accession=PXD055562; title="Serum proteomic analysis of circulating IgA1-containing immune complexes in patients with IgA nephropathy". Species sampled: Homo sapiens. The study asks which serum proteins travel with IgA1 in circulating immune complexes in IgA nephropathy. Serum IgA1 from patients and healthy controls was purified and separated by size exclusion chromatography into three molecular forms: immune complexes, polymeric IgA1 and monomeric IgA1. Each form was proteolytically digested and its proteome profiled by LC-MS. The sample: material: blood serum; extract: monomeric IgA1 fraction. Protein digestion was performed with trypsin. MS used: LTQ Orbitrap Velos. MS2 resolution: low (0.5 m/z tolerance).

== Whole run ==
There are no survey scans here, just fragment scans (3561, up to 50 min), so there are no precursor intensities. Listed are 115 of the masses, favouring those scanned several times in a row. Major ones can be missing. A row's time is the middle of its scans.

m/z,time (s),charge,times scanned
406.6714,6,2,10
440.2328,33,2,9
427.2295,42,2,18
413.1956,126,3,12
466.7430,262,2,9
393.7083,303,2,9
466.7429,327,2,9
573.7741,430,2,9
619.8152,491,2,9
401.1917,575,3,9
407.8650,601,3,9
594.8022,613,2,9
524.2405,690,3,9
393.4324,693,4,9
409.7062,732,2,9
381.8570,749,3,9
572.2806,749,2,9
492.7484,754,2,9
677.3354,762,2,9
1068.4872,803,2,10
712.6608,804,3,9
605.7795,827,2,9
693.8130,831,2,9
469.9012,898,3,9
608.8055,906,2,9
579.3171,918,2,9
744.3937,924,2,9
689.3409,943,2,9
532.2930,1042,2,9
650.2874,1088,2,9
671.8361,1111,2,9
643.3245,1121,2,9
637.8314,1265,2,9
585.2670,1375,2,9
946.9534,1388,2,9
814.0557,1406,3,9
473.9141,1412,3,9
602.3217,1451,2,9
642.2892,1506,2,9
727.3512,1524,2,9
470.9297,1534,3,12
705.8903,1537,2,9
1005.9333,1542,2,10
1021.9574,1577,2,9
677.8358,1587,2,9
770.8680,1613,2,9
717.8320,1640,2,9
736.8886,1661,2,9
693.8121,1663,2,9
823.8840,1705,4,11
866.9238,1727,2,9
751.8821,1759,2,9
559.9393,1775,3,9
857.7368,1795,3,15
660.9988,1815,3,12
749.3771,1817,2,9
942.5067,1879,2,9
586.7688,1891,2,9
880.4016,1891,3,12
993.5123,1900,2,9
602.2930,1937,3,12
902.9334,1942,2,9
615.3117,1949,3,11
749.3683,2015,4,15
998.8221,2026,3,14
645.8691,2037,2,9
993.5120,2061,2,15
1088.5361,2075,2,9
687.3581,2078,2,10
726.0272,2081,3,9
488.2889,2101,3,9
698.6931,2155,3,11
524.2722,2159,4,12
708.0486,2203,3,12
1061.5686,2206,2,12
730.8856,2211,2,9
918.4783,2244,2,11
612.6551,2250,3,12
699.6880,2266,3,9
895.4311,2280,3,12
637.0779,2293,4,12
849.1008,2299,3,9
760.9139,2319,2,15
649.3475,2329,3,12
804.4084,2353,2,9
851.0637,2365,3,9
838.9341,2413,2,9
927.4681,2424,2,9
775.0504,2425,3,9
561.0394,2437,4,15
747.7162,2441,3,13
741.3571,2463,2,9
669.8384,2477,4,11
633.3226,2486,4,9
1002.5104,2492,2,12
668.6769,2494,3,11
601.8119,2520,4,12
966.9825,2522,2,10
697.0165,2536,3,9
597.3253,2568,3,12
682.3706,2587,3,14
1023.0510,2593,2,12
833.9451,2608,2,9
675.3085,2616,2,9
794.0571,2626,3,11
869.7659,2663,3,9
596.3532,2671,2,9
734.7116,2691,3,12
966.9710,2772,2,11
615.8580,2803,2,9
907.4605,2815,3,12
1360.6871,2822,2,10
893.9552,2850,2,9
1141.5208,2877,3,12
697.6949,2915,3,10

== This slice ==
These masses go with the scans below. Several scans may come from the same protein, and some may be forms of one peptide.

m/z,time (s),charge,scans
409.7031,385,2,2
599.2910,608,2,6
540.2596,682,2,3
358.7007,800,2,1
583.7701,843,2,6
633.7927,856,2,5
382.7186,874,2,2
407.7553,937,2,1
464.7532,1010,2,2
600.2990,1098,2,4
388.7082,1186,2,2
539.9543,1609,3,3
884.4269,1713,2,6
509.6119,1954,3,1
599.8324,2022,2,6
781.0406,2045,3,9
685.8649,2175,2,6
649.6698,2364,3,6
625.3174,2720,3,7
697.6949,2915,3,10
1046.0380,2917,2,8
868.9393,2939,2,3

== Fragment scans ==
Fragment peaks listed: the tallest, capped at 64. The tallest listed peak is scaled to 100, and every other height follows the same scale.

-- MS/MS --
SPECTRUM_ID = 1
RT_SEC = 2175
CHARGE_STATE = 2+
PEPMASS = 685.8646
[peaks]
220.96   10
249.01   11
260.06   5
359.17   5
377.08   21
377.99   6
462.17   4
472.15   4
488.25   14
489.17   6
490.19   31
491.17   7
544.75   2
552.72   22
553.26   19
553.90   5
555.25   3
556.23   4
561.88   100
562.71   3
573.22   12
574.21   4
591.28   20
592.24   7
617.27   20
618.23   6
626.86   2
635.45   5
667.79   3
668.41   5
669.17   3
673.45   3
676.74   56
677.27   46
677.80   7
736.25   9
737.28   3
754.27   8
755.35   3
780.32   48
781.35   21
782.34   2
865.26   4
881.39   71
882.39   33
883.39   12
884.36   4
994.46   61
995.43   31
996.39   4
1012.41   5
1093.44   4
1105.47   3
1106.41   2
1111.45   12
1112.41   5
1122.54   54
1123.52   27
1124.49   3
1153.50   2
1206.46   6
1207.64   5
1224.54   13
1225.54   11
Ranked matches:
1. TFQLTYEEVLK (confidence 99%)
Matched peaks: 220.96 a2, 249.01 b2, 260.06 y2, 377.08 b3, 377.99 b3 M+1, 462.17 a4, 472.15 b4-18, 488.25 y4, 489.17 y4 M+1, 490.19 b4, 491.17 b4 M+1, 552.72 y9-18(2+), 561.88 y9(2+), 573.22 b5-18, 591.28 b5, 592.24 b5 M+1, 617.27 y5, 618.23 y5 M+1, 635.45 y10(2+), 676.74 p-18(2+), 736.25 b6-18, 754.27 b6, 755.35 b6 M+1, 780.32 y6, 781.35 y6 M+1, 865.26 b7-18, 881.39 y7, 882.39 y7 M+1, 883.39 b7, 884.36 b7 M+1, 994.46 y8, 995.43 y8 M+1, 1012.41 b8, 1093.44 b9-18, 1105.47 y9-17, 1106.41 y9-17 M+1, 1111.45 b9, 1112.41 b9 M+1, 1122.54 y9, 1123.52 y9 M+1, 1206.46 b10-18, 1224.54 b10, 1225.54 b10 M+1

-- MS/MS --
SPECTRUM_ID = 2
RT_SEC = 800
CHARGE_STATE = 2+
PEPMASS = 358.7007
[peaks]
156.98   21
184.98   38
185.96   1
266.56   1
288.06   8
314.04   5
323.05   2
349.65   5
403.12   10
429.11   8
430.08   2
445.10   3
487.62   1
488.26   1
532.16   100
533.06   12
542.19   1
Ranked matches: unassigned

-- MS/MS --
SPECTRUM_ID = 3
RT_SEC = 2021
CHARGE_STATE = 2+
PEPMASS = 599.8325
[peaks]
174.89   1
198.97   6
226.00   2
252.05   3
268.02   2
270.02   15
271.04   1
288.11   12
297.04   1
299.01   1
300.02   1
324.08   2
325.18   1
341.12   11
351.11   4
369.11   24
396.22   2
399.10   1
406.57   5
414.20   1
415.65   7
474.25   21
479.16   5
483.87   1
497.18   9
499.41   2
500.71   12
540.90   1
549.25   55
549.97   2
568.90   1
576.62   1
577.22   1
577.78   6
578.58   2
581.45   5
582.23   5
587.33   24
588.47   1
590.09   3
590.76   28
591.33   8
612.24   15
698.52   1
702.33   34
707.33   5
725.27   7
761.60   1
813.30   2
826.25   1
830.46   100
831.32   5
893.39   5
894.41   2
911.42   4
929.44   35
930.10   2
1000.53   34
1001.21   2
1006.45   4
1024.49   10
Ranked matches:
1. TPAVQDLWLR (confidence 99%)
Matched peaks: 198.97 b2, 252.05 b3-18, 270.02 b3, 288.11 y2, 341.12 a4, 351.11 b4-18, 369.11 b4, 415.65 y6(2+), 474.25 y3, 479.16 b5-18, 497.18 b5, 500.71 y8(2+), 549.25 y9(2+), 587.33 y4, 588.47 y4 M+1, 590.76 p-18(2+), 612.24 b6, 702.33 y5, 707.33 b7-18, 725.27 b7, 813.30 y6-17, 830.46 y6, 831.32 y6 M+1, 893.39 b8-18, 929.44 y7, 1000.53 y8, 1006.45 b9-18, 1024.49 b9

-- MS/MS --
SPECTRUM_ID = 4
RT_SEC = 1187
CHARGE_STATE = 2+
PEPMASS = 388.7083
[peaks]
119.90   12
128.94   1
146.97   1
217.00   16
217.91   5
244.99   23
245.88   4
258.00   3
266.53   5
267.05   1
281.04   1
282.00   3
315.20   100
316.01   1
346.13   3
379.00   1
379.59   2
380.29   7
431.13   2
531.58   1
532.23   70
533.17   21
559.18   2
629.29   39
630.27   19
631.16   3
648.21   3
Ranked matches:
1. QSVCALR (confidence 80%)
Matched peaks: 315.20 b3, 648.21 y6

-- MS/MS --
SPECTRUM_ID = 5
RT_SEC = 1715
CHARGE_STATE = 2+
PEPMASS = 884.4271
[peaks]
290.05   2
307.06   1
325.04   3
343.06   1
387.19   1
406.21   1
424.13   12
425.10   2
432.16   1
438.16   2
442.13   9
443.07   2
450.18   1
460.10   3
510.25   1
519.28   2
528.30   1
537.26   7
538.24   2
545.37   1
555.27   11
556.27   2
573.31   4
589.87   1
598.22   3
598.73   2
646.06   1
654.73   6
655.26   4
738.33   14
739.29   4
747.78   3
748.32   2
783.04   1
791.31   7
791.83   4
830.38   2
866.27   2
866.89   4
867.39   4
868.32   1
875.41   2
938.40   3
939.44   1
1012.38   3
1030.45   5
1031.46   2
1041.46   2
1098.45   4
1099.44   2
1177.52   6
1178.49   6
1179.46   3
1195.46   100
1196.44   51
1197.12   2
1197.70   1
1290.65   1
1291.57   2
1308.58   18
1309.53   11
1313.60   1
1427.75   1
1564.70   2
Ranked matches:
1. SVSSVLPGCAEPWNHGK (confidence 99%)
Matched peaks: 438.16 y4-17, 442.13 b5-18, 443.07 b5-18 M+1, 460.10 b5, 555.27 b6-18, 573.31 b6, 598.22 y11(2+), 654.73 y12(2+), 738.33 y6, 739.29 y6 M+1, 747.78 y14(2+), 791.31 y15(2+), 830.38 b9, 867.39 y7, 868.32 y7 M+1, 875.41 p-18(2+), 938.40 y8, 939.44 y8 M+1, 1012.38 b11-18, 1030.45 b11, 1031.46 b11 M+1, 1041.46 y9, 1098.45 y10, 1099.44 y10 M+1, 1177.52 y11-18, 1178.49 y11-17, 1179.46 y11-17 M+1, 1195.46 y11, 1196.44 y11 M+1, 1291.57 y12-17, 1308.58 y12, 1309.53 y12 M+1, 1313.60 b13

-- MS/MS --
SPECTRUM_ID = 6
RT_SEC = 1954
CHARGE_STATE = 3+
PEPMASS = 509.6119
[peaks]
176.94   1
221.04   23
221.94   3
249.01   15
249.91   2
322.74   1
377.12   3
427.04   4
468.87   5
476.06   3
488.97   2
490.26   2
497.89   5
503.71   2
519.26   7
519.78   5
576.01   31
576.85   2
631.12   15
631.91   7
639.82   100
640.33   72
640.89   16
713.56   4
Against scan 1, this peptide measures about 156.10 Da heavier. The peaks in common include that scan's b2, b3 and b4. Moved by the same mass, divided by the ion's charge: that scan's y9(2+) to 639.82 (y10(2+) here), y10(2+) to 713.56 (y11(2+) here).
Ranked matches:
1. TFQLTYEEVLKR (confidence 99%)
Matched peaks: 221.04 a2, 249.01 b2, 377.12 b3, 427.04 y10(3+), 468.87 y7(2+), 476.06 y11(3+), 490.26 b4, 497.89 b8-18(2+), 519.26 y8(2+), 576.01 y9(2+), 631.12 y10-18(2+) or y10-17(2+), 639.82 y10(2+), 713.56 y11(2+)

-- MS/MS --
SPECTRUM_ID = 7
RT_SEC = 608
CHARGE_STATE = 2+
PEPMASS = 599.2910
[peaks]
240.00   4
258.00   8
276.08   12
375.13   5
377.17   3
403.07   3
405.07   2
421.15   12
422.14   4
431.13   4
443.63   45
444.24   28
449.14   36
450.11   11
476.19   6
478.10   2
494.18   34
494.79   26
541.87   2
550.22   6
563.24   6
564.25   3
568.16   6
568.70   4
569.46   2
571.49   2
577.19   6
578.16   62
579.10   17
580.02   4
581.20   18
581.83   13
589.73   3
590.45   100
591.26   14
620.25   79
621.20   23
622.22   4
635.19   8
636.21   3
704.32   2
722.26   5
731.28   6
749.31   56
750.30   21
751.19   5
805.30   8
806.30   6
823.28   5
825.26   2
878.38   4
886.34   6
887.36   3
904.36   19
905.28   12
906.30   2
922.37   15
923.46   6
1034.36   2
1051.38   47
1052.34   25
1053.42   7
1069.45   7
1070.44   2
Ranked matches: no peptide assigned

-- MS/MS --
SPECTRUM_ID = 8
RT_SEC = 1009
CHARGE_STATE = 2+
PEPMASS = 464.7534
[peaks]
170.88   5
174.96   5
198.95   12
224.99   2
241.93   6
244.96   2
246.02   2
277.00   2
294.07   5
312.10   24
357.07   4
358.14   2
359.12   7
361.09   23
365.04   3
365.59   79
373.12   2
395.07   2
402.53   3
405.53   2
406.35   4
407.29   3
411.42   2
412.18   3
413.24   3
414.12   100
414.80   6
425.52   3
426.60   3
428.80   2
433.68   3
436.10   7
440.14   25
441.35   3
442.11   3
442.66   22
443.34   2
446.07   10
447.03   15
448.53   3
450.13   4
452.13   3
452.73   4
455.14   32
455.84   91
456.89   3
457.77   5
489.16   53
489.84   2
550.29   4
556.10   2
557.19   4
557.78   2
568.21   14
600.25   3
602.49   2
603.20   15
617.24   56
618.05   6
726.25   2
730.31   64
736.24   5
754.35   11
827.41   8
Ranked matches:
1. TPLQQWR (confidence 99%)
Matched peaks: 174.96 y1, 198.95 b2, 294.07 b3-18, 312.10 b3, 361.09 y2, 365.59 y5(2+), 412.18 a4, 414.12 y6(2+), 440.14 b4, 455.84 p-18(2+), 489.16 y3, 550.29 b5-18, 568.21 b5, 600.25 y4-17, 617.24 y4, 618.05 y4 M+1, 730.31 y5, 736.24 b6-18, 754.35 b6, 827.41 y6

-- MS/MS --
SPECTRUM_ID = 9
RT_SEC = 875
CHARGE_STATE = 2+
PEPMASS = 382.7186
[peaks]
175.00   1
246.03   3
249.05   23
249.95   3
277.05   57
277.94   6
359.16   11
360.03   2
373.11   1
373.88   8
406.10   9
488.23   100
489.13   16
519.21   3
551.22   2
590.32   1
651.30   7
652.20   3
Ranked matches:
1. TGSKPFK (confidence 20%)
2. RPGHAAR (confidence 5%)
More than one sequence is compatible with the scan.
Matched peaks for the first candidate: 246.03 b3, 277.05 y2-17, 373.11 y3-18, 519.21 y4

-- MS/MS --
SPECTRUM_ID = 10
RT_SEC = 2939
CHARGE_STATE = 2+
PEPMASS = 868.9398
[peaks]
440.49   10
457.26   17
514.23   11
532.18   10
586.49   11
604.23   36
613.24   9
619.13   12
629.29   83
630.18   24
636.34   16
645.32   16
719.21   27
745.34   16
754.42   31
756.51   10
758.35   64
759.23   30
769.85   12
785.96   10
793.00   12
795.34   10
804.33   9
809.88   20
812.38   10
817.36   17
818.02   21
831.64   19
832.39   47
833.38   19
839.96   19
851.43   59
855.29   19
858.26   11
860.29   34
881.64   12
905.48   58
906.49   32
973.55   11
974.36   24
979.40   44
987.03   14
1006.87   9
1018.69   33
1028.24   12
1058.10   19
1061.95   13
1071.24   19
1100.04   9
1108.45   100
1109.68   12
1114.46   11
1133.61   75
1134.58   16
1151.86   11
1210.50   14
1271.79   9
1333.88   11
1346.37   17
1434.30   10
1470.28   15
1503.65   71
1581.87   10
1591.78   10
Ranked matches:
1. FEIDVDIFEPQGISK (confidence 99%)
Matched peaks: 514.23 y5-18, 532.18 y5, 604.23 b5, 629.29 y6, 630.18 y6 M+1, 719.21 b6, 758.35 y7, 759.23 y7 M+1, 795.34 y14(2+), 804.33 a7, 832.39 b7, 833.38 b7 M+1, 860.29 p-18(2+), 905.48 y8, 906.49 y8 M+1, 979.40 b8, 1018.69 y9, 1108.45 b9, 1133.61 y10, 1134.58 y10 M+1, 1503.65 b13

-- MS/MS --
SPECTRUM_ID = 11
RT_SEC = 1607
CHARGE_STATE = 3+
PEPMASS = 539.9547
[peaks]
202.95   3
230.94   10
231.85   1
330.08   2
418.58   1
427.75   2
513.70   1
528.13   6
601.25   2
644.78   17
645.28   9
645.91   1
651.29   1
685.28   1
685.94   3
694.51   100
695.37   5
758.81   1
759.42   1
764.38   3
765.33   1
Ranked matches:
1. TEVSSNHVLIYLDK (confidence 90%)
Matched peaks: 202.95 a2, 230.94 b2, 330.08 b3, 427.75 b8(2+), 644.78 y11(2+), 694.51 y12(2+), 764.38 y6, 765.33 y6 M+1

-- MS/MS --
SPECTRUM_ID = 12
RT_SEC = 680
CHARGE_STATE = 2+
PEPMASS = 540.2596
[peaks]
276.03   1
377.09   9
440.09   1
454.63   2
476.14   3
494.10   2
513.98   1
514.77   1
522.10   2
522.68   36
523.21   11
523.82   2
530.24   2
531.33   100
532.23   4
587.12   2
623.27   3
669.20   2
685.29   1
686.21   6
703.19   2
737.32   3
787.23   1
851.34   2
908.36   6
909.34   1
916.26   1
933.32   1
Ranked matches:
1. GNGNNFVTEK (confidence 99%)
Matched peaks: 276.03 y2, 377.09 y3, 440.09 b5-17, 454.63 y8(2+), 476.14 y4, 531.33 p-18(2+), 623.27 y5, 686.21 b7-17, 703.19 b7, 737.32 y6, 908.36 y8, 909.34 y8 M+1, 933.32 b9

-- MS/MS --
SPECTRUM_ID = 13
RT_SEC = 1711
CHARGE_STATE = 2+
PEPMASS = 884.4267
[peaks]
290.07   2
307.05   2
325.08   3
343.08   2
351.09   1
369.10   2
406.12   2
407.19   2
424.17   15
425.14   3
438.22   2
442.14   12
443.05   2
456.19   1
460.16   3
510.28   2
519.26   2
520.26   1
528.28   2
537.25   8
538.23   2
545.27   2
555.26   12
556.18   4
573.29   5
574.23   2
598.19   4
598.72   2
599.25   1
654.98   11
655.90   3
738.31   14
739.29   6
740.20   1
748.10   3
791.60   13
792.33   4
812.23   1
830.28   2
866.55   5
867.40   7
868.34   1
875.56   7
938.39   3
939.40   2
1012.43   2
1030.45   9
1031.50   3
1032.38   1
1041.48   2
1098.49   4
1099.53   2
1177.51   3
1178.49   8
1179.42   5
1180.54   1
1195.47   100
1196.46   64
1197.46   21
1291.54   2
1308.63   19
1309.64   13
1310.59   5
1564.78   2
Same precursor as scan 5 and at about the same time. The peaks in common include scan 5's y8, y10, y11, y11(2+), y12, y12(2+), y14(2+) and y15(2+).
Ranked matches:
1. SVSSVLPGCAEPWNHGK (confidence 99%)
Matched peaks: 343.08 b4-18, 442.14 b5-18, 443.05 b5-18 M+1, 460.16 b5, 555.26 b6-18, 556.18 b6-18 M+1, 573.29 b6, 574.23 b6 M+1, 598.19 y11(2+), 654.98 y12(2+), 738.31 y6, 739.29 y6 M+1, 748.10 y14(2+), 791.60 y15(2+), 830.28 b9, 867.40 y7, 868.34 y7 M+1, 875.56 p-18(2+), 938.39 y8, 939.40 y8 M+1, 1012.43 b11-18, 1030.45 b11, 1031.50 b11 M+1, 1098.49 y10, 1177.51 y11-18, 1178.49 y11-17, 1179.42 y11-17 M+1, 1195.47 y11, 1196.46 y11 M+1, 1291.54 y12-17, 1308.63 y12, 1309.64 y12 M+1

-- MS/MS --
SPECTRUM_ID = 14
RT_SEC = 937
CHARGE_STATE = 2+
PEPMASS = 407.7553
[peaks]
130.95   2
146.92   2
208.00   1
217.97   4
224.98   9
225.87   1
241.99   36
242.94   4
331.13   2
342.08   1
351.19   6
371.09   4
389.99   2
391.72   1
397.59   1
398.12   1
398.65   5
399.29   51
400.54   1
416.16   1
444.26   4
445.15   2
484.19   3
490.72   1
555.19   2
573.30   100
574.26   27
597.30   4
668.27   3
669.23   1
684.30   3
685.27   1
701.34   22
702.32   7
Ranked matches:
1. IQELLAK (confidence 99%)
Matched peaks: 217.97 y2, 224.98 b2-17, 241.99 b2, 331.13 y3, 351.19 y6(2+), 371.09 b3, 398.65 p-18(2+), 444.26 y4, 445.15 y4 M+1, 484.19 b4, 555.19 y5-18, 573.30 y5, 574.26 y5 M+1, 597.30 b5, 668.27 b6, 669.23 b6 M+1, 684.30 y6-17, 685.27 y6-17 M+1, 701.34 y6, 702.32 y6 M+1

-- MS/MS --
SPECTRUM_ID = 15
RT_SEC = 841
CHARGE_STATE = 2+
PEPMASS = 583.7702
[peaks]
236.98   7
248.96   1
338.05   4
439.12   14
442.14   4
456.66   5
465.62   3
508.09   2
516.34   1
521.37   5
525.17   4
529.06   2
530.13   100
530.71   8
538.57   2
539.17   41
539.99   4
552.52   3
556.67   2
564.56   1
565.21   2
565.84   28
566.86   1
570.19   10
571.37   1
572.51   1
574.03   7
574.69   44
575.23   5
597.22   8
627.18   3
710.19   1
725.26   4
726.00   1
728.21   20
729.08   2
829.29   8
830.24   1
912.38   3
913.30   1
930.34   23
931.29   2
Ranked matches:
1. QEPSQGTTTFA (confidence 99%)
Matched peaks: 236.98 y2, 439.12 y4, 442.14 b4, 570.19 b5, 571.37 b5 M+1, 574.69 p-18(2+), 597.22 y6, 627.18 b6, 710.19 b7-18, 725.26 y7, 728.21 b7, 729.08 b7 M+1, 829.29 b8, 830.24 b8 M+1, 912.38 b9-18, 930.34 b9, 931.29 b9 M+1

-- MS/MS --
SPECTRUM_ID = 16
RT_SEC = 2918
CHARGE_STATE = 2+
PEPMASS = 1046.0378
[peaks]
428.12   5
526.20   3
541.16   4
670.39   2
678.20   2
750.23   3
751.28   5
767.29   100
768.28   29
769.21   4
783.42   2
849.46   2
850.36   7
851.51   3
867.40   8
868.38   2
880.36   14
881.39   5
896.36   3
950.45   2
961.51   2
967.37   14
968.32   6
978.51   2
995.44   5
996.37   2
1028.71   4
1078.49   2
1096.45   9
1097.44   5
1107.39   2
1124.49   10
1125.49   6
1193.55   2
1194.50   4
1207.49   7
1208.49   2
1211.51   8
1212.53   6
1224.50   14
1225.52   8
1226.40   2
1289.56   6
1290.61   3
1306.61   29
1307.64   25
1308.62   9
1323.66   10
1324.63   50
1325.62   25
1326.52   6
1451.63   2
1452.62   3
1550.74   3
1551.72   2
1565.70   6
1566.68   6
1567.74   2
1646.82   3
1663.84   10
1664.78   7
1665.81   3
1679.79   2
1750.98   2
Ranked matches:
1. GIEILNQVQESLPELSNHA (confidence 99%)
Matched peaks: 428.12 y4, 526.20 b5, 541.16 y5, 751.28 b7-17, 767.29 y7, 849.46 b8-18, 850.36 b8-17, 851.51 b8-17 M+1, 867.40 b8, 868.38 b8 M+1, 880.36 y8, 881.39 y8 M+1, 896.36 y16(2+), 967.37 y9, 968.32 y9 M+1, 978.51 b9-17, 995.44 b9, 996.37 b9 M+1, 1078.49 y10-18, 1096.45 y10, 1097.44 y10 M+1, 1124.49 b10, 1125.49 b10 M+1, 1193.55 b11-18, 1194.50 b11-17, 1207.49 y11-17, 1208.49 y11-17 M+1, 1211.51 b11, 1212.53 b11 M+1, 1224.50 y11, 1225.52 y11 M+1, 1306.61 b12-18, 1323.66 y12, 1324.63 b12, 1325.62 b12 M+1, 1451.63 y13, 1550.74 b14, 1551.72 b14 M+1, 1565.70 y14, 1566.68 y14 M+1, 1646.82 b15-17, 1663.84 b15, 1664.78 b15 M+1

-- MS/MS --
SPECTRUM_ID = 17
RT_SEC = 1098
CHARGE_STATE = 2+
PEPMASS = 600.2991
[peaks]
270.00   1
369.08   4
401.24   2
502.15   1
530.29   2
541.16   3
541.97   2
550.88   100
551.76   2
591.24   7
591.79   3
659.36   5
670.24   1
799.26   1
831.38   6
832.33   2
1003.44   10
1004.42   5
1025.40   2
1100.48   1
Ranked matches:
1. VPGDGDEELLR (confidence 99%)
Matched peaks: 369.08 b4, 401.24 y3, 530.29 y4, 541.16 b6, 550.88 y10(2+), 591.24 p-18(2+), 659.36 y5, 670.24 b7, 799.26 b8, 831.38 y7, 832.33 y7 M+1, 1003.44 y9, 1004.42 y9 M+1, 1025.40 b10, 1100.48 y10

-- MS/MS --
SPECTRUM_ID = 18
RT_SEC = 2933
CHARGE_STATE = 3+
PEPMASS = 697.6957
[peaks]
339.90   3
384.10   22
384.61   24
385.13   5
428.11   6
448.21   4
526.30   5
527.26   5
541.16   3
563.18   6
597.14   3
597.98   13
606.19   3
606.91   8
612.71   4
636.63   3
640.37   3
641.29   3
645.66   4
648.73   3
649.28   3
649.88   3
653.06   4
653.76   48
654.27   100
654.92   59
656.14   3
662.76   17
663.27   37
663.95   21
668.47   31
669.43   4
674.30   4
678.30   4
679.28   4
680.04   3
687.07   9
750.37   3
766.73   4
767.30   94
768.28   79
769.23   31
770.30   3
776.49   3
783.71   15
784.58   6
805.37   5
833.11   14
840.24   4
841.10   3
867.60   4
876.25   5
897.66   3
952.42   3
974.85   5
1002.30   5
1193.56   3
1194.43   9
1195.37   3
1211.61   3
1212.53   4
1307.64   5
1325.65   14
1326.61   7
The same neutral mass as scan 16, at another charge and at about the same time. Shared peaks include that scan's b5, b11, y4, y5 and y7.
Ranked matches:
1. GIEILNQVQESLPELSNHA (confidence 99%)
Matched peaks: 384.10 y7(2+), 428.11 y4, 526.30 b5, 541.16 y5, 612.71 y11(2+), 640.37 b6, 663.27 b12(2+), 767.30 y7, 783.71 y14(2+), 1193.56 b11-18, 1211.61 b11

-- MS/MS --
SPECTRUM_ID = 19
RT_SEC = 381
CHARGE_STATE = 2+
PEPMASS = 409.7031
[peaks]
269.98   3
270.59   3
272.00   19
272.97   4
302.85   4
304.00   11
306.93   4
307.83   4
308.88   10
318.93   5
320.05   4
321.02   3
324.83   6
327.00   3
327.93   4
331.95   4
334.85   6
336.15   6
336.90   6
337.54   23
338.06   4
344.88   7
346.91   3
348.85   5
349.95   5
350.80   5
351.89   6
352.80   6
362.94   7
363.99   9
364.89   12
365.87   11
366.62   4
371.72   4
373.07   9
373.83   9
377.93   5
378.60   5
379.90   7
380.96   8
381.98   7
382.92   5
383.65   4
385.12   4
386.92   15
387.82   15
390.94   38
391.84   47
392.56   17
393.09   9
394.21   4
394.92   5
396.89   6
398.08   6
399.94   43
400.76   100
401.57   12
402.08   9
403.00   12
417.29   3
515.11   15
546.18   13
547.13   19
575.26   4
Ranked matches: no confident match

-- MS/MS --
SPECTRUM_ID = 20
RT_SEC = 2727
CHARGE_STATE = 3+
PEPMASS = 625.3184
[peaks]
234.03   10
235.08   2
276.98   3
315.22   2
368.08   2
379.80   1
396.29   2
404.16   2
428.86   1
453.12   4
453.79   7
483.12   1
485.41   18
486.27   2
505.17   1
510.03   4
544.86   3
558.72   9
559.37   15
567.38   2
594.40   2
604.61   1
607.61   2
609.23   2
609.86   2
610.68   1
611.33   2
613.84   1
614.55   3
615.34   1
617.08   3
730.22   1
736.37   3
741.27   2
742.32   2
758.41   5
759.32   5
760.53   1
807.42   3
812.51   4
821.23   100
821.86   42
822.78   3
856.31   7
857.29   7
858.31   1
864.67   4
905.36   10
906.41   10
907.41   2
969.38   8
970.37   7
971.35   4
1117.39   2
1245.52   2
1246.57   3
Compared with scan 10, this peptide measures about 137.07 Da heavier. Shared peaks include scan 10's y7 and y8. Shifted by that mass: scan 10's b6 to 856.31 (b7 here), b7 to 969.38 (b8 here), b9 to 1245.52 (b10 here).
Ranked matches:
1. HFEIDVDIFEPQGISK (confidence 99%)
Matched peaks: 234.03 y2, 453.12 y8(2+), 485.41 b8(2+), 611.33 y6-18, 758.41 y7, 821.23 b14(2+), 856.31 b7, 905.36 y8, 969.38 b8, 1245.52 b10

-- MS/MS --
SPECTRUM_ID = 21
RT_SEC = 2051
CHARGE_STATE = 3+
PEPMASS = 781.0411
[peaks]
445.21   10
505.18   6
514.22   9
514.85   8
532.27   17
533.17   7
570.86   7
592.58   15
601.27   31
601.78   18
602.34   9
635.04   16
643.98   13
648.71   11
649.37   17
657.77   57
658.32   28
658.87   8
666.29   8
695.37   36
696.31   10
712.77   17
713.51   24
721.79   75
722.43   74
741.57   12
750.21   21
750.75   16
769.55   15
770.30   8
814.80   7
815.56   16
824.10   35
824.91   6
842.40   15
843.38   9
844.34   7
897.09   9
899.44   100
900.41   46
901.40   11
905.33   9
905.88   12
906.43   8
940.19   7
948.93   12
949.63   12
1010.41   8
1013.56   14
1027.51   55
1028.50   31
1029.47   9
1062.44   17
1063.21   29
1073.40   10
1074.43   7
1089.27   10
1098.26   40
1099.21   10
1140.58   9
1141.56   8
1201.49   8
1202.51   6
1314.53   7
Ranked matches:
1. IYEDHDATQQLQGFYSQVAK (confidence 90%)
Matched peaks: 445.21 y4, 514.22 y9(2+) or y5-18, 532.27 y5, 533.17 y5 M+1, 570.86 y10(2+), 601.27 b10(2+), 635.04 y11(2+), 657.77 b11(2+), 695.37 y6, 696.31 y6 M+1, 712.77 b12-18(2+), 721.79 b12(2+), 750.21 b13(2+), 814.80 b14-18(2+), 824.10 b14(2+), 842.40 y7, 843.38 y7 M+1, 844.34 b7, 899.44 y8, 900.41 y8 M+1, 905.88 b15(2+), 948.93 b16(2+), 1027.51 y9, 1028.50 y9 M+1, 1062.44 b18(2+), 1073.40 b9, 1074.43 b9 M+1, 1098.26 b19(2+), 1140.58 y10, 1141.56 y10 M+1, 1201.49 b10, 1202.51 b10 M+1, 1314.53 b11

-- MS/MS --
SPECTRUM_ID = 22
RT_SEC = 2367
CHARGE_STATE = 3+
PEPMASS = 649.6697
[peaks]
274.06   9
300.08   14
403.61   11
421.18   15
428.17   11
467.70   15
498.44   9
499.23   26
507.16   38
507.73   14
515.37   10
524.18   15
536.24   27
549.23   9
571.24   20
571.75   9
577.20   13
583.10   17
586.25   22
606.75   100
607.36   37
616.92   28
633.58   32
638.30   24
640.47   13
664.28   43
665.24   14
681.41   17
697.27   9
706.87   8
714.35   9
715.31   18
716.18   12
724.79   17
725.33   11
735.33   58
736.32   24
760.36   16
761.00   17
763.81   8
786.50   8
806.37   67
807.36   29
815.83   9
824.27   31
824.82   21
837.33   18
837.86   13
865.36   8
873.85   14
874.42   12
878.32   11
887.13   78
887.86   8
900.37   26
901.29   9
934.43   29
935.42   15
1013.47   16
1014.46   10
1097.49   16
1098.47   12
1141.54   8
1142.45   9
Ranked matches:
1. SLVQASEANLQAAQDFVR (confidence 99%)
Matched peaks: 274.06 y2, 300.08 b3, 421.18 y3, 428.17 b4, 467.70 y8(2+), 499.23 b5, 507.16 b10(2+), 524.18 y9(2+), 536.24 y4, 571.24 b11(2+), 586.25 b6, 606.75 b12(2+), 616.92 y11(2+), 633.58 b13-18(2+), 664.28 y5, 665.24 y5 M+1, 681.41 y12(2+), 697.27 b7-18 or b14-18(2+), 715.31 b7, 724.79 y13(2+), 735.33 y6, 736.32 y6 M+1, 760.36 y14(2+), 763.81 b15(2+), 806.37 y7, 807.36 y7 M+1, 824.27 y15(2+), 837.33 b16(2+), 873.85 y16(2+), 887.13 b17(2+), 900.37 b9, 901.29 b9 M+1, 934.43 y8, 935.42 y8 M+1, 1013.47 b10, 1014.46 b10 M+1, 1141.54 b11

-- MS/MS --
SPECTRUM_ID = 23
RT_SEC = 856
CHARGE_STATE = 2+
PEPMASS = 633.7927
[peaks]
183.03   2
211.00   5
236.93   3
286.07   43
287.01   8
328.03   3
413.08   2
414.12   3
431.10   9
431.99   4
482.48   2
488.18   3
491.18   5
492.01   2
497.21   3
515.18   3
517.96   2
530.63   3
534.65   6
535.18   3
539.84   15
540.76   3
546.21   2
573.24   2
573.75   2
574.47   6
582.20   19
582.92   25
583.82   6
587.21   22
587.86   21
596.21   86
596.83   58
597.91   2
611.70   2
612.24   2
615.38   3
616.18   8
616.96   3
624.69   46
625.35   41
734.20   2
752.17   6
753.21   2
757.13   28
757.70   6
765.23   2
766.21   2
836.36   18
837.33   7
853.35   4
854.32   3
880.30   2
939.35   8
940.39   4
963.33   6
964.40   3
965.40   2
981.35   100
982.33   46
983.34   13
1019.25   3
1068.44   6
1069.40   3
Ranked matches:
1. TPECPSHTQPLG (confidence 99%)
Matched peaks: 286.07 y3, 328.03 b3, 413.08 b4-18, 414.12 y4, 431.10 b4, 431.99 b4 M+1, 497.21 y5-18, 515.18 y5, 534.65 y10(2+), 539.84 b10(2+), 587.21 a6 or b11-18(2+), 596.21 b11(2+), 624.69 p-18(2+), 734.20 b7-18, 752.17 b7, 753.21 b7 M+1, 836.36 y8, 837.33 y8 M+1, 853.35 b8, 939.35 y9, 940.39 y9 M+1, 963.33 b9-18, 981.35 b9, 982.33 b9 M+1, 1068.44 y10, 1069.40 y10 M+1

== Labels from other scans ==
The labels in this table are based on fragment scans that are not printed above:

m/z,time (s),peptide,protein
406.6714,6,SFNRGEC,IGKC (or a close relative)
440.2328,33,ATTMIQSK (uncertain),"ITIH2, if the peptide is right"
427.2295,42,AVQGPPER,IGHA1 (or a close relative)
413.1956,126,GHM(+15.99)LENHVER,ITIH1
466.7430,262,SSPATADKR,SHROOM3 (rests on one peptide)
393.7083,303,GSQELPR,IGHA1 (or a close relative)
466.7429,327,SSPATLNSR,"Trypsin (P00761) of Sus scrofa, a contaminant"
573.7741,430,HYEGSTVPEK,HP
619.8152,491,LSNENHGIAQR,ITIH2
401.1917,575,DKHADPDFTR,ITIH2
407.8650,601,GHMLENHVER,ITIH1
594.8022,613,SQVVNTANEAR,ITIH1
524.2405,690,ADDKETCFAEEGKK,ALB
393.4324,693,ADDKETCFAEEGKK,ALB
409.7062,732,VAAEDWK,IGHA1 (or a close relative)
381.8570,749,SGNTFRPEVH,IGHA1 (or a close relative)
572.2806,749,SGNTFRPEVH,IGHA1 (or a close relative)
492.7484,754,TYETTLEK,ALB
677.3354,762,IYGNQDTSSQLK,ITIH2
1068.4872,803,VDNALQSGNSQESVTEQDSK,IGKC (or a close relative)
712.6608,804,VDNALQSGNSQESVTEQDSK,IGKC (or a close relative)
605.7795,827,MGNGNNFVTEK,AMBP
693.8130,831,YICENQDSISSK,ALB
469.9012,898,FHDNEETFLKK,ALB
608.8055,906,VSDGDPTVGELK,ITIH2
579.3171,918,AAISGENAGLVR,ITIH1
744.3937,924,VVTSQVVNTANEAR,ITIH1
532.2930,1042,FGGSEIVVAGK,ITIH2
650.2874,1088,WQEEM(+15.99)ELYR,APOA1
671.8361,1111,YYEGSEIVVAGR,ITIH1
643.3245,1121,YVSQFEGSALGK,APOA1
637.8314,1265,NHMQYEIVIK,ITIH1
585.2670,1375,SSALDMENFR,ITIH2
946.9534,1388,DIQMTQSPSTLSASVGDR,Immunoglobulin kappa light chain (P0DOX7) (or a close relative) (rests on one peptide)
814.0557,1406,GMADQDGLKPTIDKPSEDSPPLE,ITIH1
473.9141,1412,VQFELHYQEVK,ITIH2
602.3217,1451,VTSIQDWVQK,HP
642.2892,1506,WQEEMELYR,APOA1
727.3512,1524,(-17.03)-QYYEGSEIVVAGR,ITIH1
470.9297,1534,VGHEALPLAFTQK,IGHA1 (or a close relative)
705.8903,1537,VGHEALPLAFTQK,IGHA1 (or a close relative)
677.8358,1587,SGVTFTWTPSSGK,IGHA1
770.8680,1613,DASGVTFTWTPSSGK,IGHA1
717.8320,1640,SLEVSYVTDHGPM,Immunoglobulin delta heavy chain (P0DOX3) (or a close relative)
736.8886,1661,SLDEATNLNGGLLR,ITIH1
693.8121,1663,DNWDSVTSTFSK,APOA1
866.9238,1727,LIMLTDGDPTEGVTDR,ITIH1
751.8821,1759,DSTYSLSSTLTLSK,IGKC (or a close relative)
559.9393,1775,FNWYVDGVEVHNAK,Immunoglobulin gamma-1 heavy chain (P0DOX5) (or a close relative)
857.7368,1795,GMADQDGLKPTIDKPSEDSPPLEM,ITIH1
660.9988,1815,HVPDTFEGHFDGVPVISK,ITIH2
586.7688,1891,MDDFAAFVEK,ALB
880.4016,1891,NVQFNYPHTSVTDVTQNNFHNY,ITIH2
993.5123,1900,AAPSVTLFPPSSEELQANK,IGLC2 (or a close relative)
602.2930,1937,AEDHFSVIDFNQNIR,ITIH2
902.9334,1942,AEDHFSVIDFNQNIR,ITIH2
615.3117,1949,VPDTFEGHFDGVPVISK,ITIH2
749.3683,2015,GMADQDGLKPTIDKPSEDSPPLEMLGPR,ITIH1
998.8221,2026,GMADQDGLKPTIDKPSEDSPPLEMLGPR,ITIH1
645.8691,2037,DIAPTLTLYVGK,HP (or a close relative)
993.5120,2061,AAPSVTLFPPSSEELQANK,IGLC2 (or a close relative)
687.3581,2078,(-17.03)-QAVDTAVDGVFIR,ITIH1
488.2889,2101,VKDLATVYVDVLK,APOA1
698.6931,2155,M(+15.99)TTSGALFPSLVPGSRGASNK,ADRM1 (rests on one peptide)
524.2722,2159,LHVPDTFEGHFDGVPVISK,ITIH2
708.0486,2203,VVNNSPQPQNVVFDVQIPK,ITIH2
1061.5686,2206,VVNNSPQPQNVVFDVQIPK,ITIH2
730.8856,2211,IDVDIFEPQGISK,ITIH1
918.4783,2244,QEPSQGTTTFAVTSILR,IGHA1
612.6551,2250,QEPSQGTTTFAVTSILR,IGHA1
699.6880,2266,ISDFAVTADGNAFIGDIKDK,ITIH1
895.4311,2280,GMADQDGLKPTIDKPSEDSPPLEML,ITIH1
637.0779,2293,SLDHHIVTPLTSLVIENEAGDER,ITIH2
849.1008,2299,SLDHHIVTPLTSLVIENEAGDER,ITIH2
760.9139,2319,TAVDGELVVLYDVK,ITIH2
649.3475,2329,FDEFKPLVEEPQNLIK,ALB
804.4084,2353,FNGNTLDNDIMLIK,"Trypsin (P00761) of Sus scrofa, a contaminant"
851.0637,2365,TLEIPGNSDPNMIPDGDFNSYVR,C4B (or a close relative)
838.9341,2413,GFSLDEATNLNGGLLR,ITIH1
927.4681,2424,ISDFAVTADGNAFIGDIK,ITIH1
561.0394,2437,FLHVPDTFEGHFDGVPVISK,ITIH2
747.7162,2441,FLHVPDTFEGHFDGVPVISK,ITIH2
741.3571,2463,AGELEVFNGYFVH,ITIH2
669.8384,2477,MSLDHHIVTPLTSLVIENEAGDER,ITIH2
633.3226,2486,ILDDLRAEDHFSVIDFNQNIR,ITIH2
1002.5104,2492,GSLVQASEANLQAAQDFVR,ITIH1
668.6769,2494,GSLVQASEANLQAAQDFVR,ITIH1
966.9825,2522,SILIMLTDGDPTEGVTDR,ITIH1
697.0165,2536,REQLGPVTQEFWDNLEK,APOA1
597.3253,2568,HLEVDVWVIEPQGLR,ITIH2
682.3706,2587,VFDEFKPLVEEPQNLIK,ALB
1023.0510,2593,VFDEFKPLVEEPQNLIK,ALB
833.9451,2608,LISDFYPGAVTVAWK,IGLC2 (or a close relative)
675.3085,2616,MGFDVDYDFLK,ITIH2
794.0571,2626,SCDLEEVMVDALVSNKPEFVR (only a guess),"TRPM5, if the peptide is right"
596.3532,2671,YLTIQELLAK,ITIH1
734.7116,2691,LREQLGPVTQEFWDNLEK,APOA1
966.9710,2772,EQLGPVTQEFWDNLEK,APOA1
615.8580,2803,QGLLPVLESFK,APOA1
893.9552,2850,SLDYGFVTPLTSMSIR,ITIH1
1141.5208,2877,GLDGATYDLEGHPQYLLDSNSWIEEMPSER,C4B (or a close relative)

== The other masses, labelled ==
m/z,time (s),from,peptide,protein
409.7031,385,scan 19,unlabelled,-
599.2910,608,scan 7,unlabelled,-
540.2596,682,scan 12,GNGNNFVTEK,AMBP
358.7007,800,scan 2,unlabelled,-
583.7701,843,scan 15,QEPSQGTTTFA,IGHA1
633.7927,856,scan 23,TPECPSHTQPLG,Immunoglobulin delta heavy chain (P0DOX3) (or a close relative)
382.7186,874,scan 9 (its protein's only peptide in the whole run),TGSKPFK (only a guess),"GZF1 (or a close relative), if the peptide is right (rests on one peptide)"
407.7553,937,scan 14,IQELLAK,ITIH1 (or a close relative)
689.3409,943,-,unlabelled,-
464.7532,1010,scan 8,TPLQQWR,Immunoglobulin delta heavy chain (P0DOX3) (or a close relative)
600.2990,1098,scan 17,VPGDGDEELLR,AMBP
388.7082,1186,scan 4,QSVCALR (uncertain),"A2M, if the peptide is right"
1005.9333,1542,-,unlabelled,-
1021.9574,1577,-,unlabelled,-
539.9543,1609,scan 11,TEVSSNHVLIYLDK,A2M
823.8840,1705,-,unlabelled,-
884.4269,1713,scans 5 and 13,SVSSVLPGCAEPWNHGK,IGHA1
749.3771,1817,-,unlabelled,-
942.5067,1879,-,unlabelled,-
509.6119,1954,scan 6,TFQLTYEEVLKR,ITIH1
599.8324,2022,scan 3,TPAVQDLWLR,Immunoglobulin delta heavy chain (P0DOX3) (or a close relative)
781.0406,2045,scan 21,IYEDHDATQQLQGFYSQVAK,-
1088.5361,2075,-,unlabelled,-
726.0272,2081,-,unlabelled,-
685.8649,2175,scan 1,TFQLTYEEVLK,ITIH1
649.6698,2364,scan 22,SLVQASEANLQAAQDFVR,ITIH1
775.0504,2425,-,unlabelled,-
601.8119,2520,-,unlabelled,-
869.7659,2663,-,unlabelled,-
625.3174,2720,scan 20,HFEIDVDIFEPQGISK,ITIH1
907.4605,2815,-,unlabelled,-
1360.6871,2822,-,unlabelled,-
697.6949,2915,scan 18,GIEILNQVQESLPELSNHA,ITIH1
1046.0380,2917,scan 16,GIEILNQVQESLPELSNHA,ITIH1
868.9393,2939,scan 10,FEIDVDIFEPQGISK,ITIH1

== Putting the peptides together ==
- Scans 1, 6, 10, 14, 16, 18, 20 and 22: 7 peptides of Inter-alpha-trypsin inhibitor heavy chain H1 (ITIH1, P19827). These scans cover residues 159-170, 189-204, 343-360, 377-395 and 571-577 of its 911 residues. 1 of the peptides could also come from a close relative.
- Scans 3, 8 and 23: 3 peptides of Immunoglobulin delta heavy chain (P0DOX3). These scans cover residues 201-207, 287-298 and 303-312 of its 512 residues. Each could also come from a close relative.
- Scans 5, 13 and 15: 2 peptides of Immunoglobulin heavy constant alpha 1 (IGHA1, P01876). These scans cover residues 184-200 and 283-293 of its 398 residues.
- Scans 12 and 17: 2 peptides of Protein AMBP (AMBP, P02760). These scans cover residues 266-275 and 339-349 of its 352 residues.